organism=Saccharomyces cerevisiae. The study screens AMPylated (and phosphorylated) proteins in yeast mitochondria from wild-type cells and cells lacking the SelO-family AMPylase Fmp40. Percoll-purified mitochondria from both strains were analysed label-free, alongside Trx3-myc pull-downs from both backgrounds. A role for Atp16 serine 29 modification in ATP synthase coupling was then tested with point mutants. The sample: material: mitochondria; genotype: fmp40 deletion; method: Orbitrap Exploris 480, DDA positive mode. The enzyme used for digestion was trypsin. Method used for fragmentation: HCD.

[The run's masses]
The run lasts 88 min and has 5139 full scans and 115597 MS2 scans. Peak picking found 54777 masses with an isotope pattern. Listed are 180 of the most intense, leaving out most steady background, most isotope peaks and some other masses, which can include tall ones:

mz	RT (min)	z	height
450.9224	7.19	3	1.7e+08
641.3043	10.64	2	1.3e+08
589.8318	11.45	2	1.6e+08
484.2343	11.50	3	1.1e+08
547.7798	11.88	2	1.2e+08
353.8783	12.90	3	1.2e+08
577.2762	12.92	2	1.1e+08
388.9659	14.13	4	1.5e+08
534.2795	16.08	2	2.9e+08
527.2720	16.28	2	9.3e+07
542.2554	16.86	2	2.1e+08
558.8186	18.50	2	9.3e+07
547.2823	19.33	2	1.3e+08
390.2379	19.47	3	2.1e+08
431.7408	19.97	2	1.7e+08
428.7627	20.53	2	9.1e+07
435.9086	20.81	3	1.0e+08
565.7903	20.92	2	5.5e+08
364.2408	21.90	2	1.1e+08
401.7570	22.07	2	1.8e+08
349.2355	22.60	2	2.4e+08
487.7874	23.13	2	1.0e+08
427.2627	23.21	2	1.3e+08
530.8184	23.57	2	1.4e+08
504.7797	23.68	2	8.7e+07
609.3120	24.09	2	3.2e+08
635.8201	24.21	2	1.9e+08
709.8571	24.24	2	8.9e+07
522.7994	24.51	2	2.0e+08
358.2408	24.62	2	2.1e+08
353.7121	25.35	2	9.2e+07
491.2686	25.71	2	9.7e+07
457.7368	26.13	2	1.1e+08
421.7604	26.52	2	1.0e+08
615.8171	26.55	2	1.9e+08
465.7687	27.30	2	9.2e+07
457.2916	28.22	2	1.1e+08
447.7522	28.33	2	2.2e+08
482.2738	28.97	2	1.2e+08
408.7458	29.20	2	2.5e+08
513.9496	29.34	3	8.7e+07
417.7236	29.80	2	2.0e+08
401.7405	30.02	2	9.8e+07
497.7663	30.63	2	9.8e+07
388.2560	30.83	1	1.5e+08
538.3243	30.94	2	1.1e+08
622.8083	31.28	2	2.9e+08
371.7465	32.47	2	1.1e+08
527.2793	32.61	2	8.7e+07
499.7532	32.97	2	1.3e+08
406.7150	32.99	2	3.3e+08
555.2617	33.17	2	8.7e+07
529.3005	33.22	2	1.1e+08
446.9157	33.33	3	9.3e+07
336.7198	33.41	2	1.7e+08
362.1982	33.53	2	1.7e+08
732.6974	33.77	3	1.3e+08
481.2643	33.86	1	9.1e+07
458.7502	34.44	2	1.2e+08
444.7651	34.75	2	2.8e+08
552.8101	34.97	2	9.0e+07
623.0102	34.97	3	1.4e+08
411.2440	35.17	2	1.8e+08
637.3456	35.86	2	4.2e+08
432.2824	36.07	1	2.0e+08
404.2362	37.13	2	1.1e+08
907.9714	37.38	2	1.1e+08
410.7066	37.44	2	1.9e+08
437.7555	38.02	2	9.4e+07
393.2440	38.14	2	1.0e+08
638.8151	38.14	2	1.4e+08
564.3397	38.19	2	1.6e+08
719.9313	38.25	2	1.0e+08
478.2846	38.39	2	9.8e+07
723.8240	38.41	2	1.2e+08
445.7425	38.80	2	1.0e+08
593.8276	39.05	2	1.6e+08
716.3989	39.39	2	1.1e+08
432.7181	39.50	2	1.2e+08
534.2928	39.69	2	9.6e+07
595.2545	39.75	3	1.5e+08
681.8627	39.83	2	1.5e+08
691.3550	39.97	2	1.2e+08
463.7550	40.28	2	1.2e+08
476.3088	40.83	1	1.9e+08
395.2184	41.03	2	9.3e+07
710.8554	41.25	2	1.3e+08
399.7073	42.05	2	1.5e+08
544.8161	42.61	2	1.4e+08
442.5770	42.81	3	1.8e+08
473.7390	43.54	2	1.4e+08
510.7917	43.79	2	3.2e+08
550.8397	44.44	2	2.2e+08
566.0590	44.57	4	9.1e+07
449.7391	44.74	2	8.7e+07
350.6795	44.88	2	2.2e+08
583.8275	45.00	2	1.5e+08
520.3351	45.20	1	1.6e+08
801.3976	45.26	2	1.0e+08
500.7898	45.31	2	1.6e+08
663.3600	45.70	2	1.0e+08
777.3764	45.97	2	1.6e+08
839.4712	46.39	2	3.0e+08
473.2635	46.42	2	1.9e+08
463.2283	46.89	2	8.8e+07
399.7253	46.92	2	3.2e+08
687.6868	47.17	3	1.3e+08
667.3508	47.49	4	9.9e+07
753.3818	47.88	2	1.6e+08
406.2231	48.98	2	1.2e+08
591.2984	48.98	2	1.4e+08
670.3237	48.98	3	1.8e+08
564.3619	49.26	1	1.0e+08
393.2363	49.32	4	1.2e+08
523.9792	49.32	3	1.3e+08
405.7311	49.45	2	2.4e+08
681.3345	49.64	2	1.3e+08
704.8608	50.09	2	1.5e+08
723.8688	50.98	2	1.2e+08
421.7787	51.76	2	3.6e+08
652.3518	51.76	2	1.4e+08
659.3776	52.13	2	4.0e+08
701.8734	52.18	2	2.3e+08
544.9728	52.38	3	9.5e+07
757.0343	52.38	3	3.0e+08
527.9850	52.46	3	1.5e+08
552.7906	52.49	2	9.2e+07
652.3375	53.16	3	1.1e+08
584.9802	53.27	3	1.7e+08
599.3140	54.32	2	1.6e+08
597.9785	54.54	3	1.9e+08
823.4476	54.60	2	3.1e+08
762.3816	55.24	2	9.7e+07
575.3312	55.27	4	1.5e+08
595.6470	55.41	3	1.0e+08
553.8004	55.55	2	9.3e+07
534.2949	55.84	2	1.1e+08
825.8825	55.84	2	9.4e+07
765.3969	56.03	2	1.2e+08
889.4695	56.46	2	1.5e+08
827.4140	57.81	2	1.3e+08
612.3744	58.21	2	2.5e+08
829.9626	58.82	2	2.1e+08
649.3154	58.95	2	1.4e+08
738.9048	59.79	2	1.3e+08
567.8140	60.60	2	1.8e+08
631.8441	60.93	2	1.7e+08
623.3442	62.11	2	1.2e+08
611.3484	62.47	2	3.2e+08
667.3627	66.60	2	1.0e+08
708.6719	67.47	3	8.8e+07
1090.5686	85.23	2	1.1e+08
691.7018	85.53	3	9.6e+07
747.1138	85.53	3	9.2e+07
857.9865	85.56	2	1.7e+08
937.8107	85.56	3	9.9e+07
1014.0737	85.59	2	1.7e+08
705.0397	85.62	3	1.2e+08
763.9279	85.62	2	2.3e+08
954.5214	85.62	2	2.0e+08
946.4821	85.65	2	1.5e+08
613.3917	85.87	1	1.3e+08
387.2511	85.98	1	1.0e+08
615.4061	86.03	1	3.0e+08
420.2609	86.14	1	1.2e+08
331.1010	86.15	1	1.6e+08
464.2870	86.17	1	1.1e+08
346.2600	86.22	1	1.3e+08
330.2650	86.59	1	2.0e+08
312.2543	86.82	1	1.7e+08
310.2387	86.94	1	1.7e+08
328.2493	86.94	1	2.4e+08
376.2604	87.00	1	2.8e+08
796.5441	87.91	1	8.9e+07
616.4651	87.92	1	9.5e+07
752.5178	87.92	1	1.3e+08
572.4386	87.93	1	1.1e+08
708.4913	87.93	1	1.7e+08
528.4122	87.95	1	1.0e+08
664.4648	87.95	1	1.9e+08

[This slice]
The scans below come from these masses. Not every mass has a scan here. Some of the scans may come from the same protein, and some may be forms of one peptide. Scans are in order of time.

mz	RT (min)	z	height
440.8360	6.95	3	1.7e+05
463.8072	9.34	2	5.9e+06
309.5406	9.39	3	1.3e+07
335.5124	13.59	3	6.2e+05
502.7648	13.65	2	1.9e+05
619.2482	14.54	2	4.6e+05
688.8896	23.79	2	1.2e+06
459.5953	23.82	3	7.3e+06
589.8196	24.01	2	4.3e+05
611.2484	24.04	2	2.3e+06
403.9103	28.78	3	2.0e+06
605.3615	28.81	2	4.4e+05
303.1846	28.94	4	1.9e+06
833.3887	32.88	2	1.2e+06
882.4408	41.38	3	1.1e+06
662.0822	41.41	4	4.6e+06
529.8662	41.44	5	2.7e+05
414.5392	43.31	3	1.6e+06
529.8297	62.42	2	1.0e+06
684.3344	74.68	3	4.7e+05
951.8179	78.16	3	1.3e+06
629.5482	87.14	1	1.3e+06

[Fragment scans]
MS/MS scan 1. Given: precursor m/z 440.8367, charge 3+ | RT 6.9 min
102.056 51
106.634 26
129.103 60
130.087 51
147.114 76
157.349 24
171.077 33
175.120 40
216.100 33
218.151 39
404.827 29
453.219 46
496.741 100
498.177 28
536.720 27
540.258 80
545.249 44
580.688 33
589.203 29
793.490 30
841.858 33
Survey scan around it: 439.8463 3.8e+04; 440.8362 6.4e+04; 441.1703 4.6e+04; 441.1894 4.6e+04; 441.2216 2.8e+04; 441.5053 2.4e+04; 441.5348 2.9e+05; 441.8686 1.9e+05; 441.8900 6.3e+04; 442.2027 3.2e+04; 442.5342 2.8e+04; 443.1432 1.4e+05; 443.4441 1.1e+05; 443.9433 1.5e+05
Candidates, best first: no reliable match

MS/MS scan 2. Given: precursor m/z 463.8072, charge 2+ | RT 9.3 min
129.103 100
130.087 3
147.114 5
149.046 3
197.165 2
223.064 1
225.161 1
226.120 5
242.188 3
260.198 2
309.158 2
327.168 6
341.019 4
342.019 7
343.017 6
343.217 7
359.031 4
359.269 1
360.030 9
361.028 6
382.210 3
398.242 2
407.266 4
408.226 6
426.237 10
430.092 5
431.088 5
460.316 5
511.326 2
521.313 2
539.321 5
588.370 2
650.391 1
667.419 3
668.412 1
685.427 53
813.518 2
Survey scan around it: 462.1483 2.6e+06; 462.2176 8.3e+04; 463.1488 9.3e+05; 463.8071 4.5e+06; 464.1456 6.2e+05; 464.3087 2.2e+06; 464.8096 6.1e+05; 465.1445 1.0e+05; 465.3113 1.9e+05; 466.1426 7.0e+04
Candidates, best first:
1) IKPQTVIK | very high
What each peak is:
mz,ion
129.103,y1-H2O
130.087,y1-NH3
147.114,y1
225.161,b2-NH3
242.188,b2
260.198,y2
309.158,int PQT-H2O
327.168,int PQT
343.217,y6++
359.269,y3
407.266,y7++
426.237,int PQTV
460.316,y4
539.321,int PQTVI
588.370,y5
650.391,b6-NH3
667.419,b6
685.427,y6
813.518,y7

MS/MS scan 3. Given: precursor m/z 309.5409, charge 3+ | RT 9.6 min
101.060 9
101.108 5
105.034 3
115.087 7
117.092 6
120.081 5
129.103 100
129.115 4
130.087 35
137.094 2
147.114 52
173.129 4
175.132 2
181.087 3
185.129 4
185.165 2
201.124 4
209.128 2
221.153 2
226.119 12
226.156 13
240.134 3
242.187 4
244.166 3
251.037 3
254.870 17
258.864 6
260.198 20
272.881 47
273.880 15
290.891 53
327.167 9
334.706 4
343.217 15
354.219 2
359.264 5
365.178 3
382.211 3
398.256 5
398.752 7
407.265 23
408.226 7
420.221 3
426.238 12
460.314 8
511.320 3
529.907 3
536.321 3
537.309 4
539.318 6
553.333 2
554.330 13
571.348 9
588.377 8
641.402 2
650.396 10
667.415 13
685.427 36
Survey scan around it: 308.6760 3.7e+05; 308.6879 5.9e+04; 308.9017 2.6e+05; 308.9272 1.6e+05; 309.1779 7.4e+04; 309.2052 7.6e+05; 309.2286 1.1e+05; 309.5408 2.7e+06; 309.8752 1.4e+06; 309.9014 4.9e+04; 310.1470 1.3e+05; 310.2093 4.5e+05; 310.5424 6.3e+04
The same neutral mass as scan 2, in a different charge state and at about the same time. Recurring here: scan 2's y1, y2, y3, y4, y5, y6, y6++ and y7++.
Candidates, best first:
1) IKPQTVIK | very high
What each peak is:
mz,ion
101.108,Imm-K
129.103,y1-H2O
130.087,y1-NH3
147.114,y1
242.187,b2
260.198,y2
327.167,int PQT
334.706,y6-NH3++
343.217,y6++
359.264,y3
398.256,y7-H2O++
398.752,y7-NH3++
407.265,y7++
426.238,int PQTV
460.314,y4
539.318,int PQTVI
571.348,y5-NH3
588.377,y5
650.396,b6-NH3
667.415,b6
685.427,y6

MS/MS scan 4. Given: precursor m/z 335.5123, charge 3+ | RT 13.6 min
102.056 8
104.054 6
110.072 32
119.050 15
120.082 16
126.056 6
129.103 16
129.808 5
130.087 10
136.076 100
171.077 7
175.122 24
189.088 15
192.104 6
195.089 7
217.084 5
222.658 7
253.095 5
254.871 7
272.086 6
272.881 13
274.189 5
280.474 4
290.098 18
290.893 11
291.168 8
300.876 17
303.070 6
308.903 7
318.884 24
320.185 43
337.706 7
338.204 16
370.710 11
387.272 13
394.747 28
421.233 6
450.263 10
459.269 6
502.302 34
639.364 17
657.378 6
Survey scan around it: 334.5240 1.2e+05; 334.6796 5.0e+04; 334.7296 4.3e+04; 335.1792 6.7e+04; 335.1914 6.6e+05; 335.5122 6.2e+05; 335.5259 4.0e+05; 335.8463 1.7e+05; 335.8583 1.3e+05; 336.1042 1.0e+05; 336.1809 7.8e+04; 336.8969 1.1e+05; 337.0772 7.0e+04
Candidates, best first:
1) YTTHDLVR | very high
What each peak is:
mz,ion
110.072,Imm-H
136.076,Imm-Y
175.122,y1
253.095,int HD
274.189,y2
320.185,y5++
370.710,y6++
387.272,y3
421.233,y7++
502.302,y4
639.364,y5

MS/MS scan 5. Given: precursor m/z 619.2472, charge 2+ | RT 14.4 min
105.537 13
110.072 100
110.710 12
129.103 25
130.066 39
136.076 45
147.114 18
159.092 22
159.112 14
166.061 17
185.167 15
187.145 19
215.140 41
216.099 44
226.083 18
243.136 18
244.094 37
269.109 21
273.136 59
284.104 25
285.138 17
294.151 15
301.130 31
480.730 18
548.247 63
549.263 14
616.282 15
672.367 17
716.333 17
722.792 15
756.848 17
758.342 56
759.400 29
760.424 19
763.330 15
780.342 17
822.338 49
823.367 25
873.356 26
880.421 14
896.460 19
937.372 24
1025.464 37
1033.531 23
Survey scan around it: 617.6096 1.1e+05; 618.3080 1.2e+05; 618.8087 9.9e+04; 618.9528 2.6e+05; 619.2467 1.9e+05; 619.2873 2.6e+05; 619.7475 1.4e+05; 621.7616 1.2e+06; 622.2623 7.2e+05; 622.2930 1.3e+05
Candidates, best first:
1) NWDPNSDDM(ox)K | high
What each peak is:
mz,ion
129.103,y1-H2O
147.114,y1
159.092,Imm-W
273.136,a2
284.104,b2-NH3
294.151,y2
301.130,b2
758.342,y7-CH4SO
822.338,y7
937.372,y8

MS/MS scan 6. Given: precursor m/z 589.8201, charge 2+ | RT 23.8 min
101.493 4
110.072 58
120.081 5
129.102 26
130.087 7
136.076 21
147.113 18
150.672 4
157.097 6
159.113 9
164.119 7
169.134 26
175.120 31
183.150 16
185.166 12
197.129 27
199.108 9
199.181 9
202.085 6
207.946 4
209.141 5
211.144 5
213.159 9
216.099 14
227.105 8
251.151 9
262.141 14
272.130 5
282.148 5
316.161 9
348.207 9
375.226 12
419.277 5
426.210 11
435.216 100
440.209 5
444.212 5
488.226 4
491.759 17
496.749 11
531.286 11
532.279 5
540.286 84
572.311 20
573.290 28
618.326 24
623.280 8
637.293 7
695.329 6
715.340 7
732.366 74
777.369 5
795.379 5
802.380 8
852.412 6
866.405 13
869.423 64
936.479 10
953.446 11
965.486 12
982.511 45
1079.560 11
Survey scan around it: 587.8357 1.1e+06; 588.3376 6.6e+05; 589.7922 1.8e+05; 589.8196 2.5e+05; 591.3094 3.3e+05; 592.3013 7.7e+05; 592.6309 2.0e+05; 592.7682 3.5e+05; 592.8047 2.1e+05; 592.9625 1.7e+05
Candidates, best first:
1) VPLHNSINER | very high
What each peak is:
mz,ion
110.072,Imm-H
169.134,a2
175.120,y1
183.150,int PL-CO
197.129,b2
202.085,int NS
211.144,int PL
251.151,int LH
316.161,b6-NH3++
348.207,int PLH
426.210,y7-H2O++
435.216,y7++
444.212,int SINE
491.759,y8++
531.286,y4
540.286,y9++
618.326,y5
715.340,y6-NH3
732.366,y6
869.423,y7
965.486,y8-NH3
982.511,y8
1079.560,y9

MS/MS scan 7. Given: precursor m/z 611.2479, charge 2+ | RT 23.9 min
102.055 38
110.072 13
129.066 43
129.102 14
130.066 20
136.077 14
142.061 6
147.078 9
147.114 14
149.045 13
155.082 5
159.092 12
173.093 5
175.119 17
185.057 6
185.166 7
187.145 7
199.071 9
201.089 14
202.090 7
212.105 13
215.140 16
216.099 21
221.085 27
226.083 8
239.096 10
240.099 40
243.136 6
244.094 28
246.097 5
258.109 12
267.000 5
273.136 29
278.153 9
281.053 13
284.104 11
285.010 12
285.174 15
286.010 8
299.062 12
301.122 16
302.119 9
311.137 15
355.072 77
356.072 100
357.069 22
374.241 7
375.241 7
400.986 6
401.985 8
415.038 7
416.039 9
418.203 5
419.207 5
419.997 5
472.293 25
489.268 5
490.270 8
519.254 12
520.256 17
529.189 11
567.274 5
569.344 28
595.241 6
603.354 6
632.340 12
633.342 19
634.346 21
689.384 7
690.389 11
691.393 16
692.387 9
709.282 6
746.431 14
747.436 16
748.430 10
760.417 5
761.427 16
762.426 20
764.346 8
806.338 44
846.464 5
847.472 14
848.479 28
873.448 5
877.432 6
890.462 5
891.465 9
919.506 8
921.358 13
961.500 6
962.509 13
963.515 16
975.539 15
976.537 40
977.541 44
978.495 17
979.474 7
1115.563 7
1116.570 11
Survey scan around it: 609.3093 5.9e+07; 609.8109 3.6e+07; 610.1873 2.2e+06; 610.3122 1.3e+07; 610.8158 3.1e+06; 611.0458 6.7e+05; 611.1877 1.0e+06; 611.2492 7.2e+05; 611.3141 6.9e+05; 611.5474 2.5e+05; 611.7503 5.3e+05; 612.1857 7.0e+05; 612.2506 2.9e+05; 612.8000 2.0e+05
Relative to scan 5, the neutral mass is about 16.00 Da lighter. Shared peaks include scan 5's y1. Shifted by that mass: scan 5's y2 to 278.153, y7 to 806.338, y8 to 921.358.
Candidates, best first:
1) NWDPNSDDMK | high
What each peak is:
mz,ion
129.102,y1-H2O
147.114,y1
159.092,Imm-W
273.136,a2
278.153,y2
284.104,b2-NH3
595.241,y5
709.282,y6
806.338,y7
921.358,y8

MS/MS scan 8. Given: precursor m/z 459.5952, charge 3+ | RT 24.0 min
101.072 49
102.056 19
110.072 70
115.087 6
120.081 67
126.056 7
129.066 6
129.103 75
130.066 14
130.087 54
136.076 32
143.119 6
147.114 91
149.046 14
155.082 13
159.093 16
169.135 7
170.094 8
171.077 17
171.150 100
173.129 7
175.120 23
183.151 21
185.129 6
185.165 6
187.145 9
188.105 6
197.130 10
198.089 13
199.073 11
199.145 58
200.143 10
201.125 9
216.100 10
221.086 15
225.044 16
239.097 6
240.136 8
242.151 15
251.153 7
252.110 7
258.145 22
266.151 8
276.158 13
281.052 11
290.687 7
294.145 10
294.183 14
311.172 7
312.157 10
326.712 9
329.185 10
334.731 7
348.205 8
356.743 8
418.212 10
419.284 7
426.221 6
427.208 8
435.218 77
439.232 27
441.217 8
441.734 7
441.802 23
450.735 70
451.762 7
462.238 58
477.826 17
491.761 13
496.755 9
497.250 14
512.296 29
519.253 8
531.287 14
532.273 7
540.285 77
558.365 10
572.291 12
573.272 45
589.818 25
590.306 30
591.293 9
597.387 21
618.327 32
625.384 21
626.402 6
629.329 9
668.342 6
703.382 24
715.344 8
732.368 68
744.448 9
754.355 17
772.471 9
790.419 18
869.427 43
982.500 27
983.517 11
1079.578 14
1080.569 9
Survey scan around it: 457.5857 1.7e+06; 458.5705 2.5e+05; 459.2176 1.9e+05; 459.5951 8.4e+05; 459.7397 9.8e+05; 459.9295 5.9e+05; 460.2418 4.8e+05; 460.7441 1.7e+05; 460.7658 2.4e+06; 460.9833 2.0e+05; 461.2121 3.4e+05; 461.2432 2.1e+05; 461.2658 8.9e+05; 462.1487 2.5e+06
Against scan 6, this peptide measures about 198.14 Da heavier. Shared peaks include scan 6's y5, y6, y7, y7++, y8, y8++, y9 and y9++.
Candidates, best first:
1) VVVPLHNSINER | very high
What each peak is:
mz,ion
102.056,Imm-E
110.072,Imm-H
171.150,a2
175.120,y1
199.145,b2
266.151,y4++
348.205,int PLH
418.212,y3
426.221,y7-H2O++
435.218,y7++
491.761,y8++
531.287,y4
540.285,y9++
589.818,y10++
618.327,y5
715.344,y6-NH3
732.368,y6
869.427,y7
982.500,y8
1079.578,y9
Further peaks fit a co-eluting peptide: QSLQWEK (2+), giving y1 147.114, b2 216.100, y2 276.158, b3 329.185, y3 462.238, y5 703.382, y6 790.419

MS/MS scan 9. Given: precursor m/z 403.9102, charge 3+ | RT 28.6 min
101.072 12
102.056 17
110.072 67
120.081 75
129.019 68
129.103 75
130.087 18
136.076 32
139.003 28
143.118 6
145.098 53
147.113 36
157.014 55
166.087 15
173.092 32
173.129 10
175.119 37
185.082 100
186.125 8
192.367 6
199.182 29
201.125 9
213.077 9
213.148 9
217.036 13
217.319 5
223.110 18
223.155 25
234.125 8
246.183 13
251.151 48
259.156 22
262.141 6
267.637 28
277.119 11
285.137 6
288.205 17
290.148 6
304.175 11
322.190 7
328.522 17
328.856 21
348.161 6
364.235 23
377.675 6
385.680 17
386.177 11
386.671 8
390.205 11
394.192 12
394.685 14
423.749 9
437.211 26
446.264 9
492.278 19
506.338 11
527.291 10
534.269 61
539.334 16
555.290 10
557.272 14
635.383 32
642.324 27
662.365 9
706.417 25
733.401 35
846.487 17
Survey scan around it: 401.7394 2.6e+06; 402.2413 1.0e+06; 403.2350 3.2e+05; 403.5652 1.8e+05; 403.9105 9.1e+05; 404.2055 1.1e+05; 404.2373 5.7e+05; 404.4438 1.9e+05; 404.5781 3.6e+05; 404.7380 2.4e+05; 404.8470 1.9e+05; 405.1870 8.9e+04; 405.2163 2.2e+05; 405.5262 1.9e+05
Candidates, best first:
1) ILHLAKPFDR | very high
What each peak is:
mz,ion
110.072,Imm-H
120.081,Imm-F
175.119,y1
199.182,a2
267.637,y4++
290.148,y2
322.190,int HLA
328.522,y8+++
328.856,y8+++ M+1
364.235,b3
423.749,y7++
437.211,y3
492.278,y8++
534.269,y4
662.365,y5
733.401,y6
846.487,y7

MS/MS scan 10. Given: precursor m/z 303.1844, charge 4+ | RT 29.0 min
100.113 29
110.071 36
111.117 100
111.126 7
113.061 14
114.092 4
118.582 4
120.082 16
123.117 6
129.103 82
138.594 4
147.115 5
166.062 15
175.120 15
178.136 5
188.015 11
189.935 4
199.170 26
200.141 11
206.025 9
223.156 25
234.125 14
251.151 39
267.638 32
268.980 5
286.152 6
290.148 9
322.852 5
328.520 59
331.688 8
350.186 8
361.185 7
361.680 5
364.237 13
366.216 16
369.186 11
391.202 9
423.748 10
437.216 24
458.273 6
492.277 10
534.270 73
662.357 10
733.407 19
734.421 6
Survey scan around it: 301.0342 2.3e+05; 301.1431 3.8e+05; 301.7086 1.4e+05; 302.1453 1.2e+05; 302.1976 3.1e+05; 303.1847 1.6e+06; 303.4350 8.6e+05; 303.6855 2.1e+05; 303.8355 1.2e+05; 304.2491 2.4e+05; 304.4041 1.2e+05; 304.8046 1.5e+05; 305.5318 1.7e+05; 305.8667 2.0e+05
The same neutral mass as scan 9, in a different charge state and at about the same time. The peaks in common include scan 9's y2, y3, y4, y4++, y6, y7++, y8++ and y8+++.
Candidates, best first:
1) ILHLAKPFDR | very high
What each peak is:
mz,ion
110.071,Imm-H
120.082,Imm-F
175.120,y1
200.141,int AK
223.156,int LH-CO
251.151,int LH
267.638,y4++
290.148,y2
328.520,y8+++
331.688,y5++
364.237,b3
366.216,y9+++
423.748,y7++
437.216,y3
492.277,y8++
534.270,y4
733.407,y6

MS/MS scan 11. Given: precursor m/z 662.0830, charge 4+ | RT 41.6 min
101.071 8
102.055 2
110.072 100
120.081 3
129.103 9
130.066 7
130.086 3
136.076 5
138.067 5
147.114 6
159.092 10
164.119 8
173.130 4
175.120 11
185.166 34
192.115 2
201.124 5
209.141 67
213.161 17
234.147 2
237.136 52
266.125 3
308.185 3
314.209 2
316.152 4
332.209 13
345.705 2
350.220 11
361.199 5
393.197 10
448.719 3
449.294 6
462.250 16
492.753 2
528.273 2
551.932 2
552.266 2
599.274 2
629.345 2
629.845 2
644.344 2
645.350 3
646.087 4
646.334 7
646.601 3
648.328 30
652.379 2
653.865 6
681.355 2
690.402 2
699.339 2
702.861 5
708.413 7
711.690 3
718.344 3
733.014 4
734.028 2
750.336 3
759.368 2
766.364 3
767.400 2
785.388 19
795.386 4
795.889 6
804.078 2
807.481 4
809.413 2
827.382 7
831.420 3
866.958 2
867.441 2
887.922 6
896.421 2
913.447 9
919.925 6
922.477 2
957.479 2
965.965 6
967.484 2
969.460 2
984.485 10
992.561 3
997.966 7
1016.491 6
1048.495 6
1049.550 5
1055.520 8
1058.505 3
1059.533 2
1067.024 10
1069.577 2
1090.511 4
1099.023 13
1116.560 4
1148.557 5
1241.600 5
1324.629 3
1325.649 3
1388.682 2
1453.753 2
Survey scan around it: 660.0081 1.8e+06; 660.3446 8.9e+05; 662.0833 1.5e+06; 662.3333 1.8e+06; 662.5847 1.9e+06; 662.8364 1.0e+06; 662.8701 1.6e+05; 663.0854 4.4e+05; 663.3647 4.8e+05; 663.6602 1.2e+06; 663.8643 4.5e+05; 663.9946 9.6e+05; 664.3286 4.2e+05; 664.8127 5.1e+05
Candidates, best first:
1) HVIVTTGVGQHQM(ox)WAAQHWTWR | very high
What each peak is:
mz,ion
101.071,Imm-Q
110.072,Imm-H
159.092,Imm-W
173.130,int VT-CO
175.120,y1
185.166,int VI-CO
201.124,int VT
209.141,a2
213.161,int VI
237.136,b2
266.125,int QH
314.209,int IVT
316.152,y4-NH3++
332.209,b3-H2O
345.705,b7-H2O++
350.220,b3
361.199,y2
393.197,y5++
448.719,y6-NH3++
449.294,b4
462.250,y3
492.753,y7++
528.273,y8++
551.932,y12+++
552.266,y12+++ M+1
629.345,b12++
629.845,b12++ M+1
646.087,prec-CH4SO++++
646.334,prec-CH4SO++++ M+1
648.328,y4
690.402,b7-H2O
699.339,y17+++
702.861,b13++
708.413,b7
733.014,y18+++
750.336,y11-NH3++
785.388,y5
795.386,y12-CH4SO++
795.889,b14++
807.481,b8
827.382,y12++
831.420,b15++
887.922,y14-CH4SO++
896.421,y6-NH3
913.447,y6
919.925,y14++
965.965,y16-CH4SO++
969.460,y15++
984.485,y7
992.561,b10
997.966,y16++
1016.491,y17-CH4SO++
1048.495,y17++
1055.520,y8
1067.024,y18-CH4SO++
1090.511,y18-NH3++
1099.023,y18++
1116.560,y19-CH4SO++
1148.557,y19++
1241.600,y9

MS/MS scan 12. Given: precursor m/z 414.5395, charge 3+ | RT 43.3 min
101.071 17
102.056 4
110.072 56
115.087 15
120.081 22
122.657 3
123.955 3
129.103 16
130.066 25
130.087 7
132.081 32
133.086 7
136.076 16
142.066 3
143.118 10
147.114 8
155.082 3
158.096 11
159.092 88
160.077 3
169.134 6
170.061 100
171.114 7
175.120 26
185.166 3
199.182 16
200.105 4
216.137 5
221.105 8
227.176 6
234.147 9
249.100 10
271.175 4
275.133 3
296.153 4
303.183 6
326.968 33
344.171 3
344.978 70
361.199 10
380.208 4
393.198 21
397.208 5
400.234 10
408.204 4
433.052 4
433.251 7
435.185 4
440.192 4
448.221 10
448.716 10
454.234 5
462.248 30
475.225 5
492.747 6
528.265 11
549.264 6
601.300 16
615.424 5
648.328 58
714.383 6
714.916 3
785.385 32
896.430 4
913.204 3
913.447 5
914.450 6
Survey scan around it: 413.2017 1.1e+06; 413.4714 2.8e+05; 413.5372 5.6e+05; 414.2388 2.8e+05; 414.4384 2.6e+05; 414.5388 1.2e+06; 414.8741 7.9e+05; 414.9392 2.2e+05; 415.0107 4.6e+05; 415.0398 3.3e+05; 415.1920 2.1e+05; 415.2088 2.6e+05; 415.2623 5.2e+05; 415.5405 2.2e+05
Compared with scan 11, the neutral mass is about 1403.71 Da lighter. The peaks in common include scan 11's y2, y3, y4, y5, y5++, y6, y7++ and y8++.
Candidates, best first:
1) WAAQHWTWR | very high
What each peak is:
mz,ion
101.071,Imm-Q
110.072,Imm-H
159.092,Imm-W
175.120,y1
344.171,y2-NH3
361.199,y2
393.198,y5++
408.204,int AAQH
440.192,b4-NH3
448.221,y6-H2O++
448.716,y6-NH3++
462.248,y3
492.747,y7++
528.265,y8++
648.328,y4
785.385,y5
896.430,y6-NH3
913.447,y6

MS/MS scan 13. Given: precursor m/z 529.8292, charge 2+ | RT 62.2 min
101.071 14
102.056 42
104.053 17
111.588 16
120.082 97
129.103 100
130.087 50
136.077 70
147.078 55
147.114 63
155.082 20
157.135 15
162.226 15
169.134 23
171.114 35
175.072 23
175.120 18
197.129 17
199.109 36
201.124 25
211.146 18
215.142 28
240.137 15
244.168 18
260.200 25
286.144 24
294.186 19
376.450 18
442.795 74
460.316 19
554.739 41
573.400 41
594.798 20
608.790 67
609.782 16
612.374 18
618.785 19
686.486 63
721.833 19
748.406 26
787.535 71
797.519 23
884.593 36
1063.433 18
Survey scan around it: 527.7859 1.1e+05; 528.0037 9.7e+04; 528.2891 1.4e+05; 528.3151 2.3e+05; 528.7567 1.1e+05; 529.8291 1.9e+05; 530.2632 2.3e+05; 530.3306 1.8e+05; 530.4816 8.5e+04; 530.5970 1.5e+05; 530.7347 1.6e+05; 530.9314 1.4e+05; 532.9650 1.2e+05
Candidates, best first:
1) SSPTIISLLK | very high
What each peak is:
mz,ion
129.103,y1-H2O
130.087,y1-NH3
147.078,a2
147.114,y1
175.072,b2
260.200,y2
286.144,int SPT
442.795,y8++
460.316,y4
573.400,y5
686.486,y6
787.535,y7
884.593,y8

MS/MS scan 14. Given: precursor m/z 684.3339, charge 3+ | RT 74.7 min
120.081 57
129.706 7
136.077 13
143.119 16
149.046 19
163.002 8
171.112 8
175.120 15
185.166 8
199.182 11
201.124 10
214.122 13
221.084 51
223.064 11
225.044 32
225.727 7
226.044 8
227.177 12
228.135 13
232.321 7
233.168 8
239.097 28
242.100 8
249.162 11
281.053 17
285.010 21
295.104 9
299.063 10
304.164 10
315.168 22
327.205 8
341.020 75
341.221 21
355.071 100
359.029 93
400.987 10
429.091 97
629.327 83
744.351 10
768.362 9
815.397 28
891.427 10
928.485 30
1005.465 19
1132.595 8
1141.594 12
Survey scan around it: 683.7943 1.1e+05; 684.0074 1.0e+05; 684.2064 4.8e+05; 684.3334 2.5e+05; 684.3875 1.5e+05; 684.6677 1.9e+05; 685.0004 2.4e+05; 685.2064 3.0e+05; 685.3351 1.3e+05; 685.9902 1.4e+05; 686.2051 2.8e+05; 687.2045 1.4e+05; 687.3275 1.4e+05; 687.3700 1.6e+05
Candidates, best first:
1) VAGGSGLDEFINFDPEVER | high
What each peak is:
mz,ion
120.081,Imm-F
143.119,a2
171.112,b2
175.120,y1
228.135,b3
304.164,y2
315.168,y5++
629.327,y5
744.351,y6
768.362,b9-H2O
891.427,y7
1005.465,y8

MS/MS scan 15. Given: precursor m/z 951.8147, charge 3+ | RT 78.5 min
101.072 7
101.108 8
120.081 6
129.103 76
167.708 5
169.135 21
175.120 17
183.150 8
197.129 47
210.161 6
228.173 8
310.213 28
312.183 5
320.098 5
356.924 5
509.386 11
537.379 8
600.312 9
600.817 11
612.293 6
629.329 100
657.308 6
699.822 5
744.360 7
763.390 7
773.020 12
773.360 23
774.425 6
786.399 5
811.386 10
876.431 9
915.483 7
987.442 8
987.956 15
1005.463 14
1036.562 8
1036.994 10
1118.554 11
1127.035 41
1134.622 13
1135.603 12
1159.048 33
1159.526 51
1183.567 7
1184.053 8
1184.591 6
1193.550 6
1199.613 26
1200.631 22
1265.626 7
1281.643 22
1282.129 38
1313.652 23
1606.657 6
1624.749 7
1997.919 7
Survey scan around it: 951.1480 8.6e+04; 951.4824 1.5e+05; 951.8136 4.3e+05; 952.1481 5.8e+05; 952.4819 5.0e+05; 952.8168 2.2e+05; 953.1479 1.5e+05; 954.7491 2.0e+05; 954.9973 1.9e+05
Candidates, best first:
1) KVPVLPM(ox)VAGGSGLDEFINFDPEVER with a sodium ion in place of a proton (+21.982 Da) (unlocalised) | low
What each peak is:
mz,ion
101.108,a1
120.081,Imm-F
175.120,y1
210.161,b2-H2O
228.173,b2
310.213,int PVL
509.386,a5
537.379,b5
612.293,y5-NH3
629.329,y5
744.360,y6
786.399,b16-NH3++
987.442,y18++
1005.463,y8
1036.994,y19++
1118.554,y9
1127.035,y21-CH4SO++
1134.622,b12-H2O
1159.048,y21++
1265.626,y10
1281.643,y24-CH4SO++
1313.652,y24++

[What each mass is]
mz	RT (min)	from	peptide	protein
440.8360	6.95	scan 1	unlabelled	-
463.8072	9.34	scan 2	IKPQTVIK	ILV2
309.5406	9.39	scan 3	IKPQTVIK	ILV2
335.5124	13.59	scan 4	YTTHDLVR	YKL162C
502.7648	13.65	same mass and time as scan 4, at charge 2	YTTHDLVR	YKL162C
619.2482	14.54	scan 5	NWDPNSDDM(ox)K	CYT2
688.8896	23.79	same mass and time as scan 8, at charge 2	VVVPLHNSINER	CYT2
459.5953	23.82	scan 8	VVVPLHNSINER	CYT2
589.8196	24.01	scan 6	VPLHNSINER	CYT2
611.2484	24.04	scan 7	NWDPNSDDMK	CYT2
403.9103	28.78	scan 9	ILHLAKPFDR	CYT2
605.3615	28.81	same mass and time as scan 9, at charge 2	ILHLAKPFDR	CYT2
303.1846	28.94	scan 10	ILHLAKPFDR	CYT2
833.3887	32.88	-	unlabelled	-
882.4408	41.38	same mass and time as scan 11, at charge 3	HVIVTTGVGQHQM(ox)WAAQHWTWR	ILV2
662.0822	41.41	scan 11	HVIVTTGVGQHQM(ox)WAAQHWTWR	ILV2
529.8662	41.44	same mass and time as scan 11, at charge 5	HVIVTTGVGQHQM(ox)WAAQHWTWR	ILV2
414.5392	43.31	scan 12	WAAQHWTWR	ILV2
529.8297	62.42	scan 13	SSPTIISLLK	YKL162C
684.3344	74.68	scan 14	VAGGSGLDEFINFDPEVER	ILV2
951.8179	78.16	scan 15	KVPVLPM(ox)VAGGSGLDEFINFDPEVER with a sodium ion in place of a proton (+21.982 Da) (unlocalised) (only a guess)	ILV2, if the peptide is right
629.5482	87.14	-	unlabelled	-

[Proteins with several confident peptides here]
- Scans 2, 3, 11, 12 and 14: 4 peptides of Acetolactate synthase catalytic subunit, mitochondrial (ILV2, P07342). These scans cover residues 471-478, 490-511 and 655-673 of its 687 residues. Scan 15 may belong here too.
- Scans 4 and 13: 2 peptides of Protein arginine methyltransferase NDUFAF7 homolog, mitochondrial (YKL162C, P36052). These scans cover residues 204-211 and 295-304 of its 402 residues.
- Scans 5, 6, 7, 8, 9 and 10: 4 peptides of Holocytochrome-c1 synthase (CYT2, Q00873). These scans cover residues 94-115 and 157-166 of its 224 residues.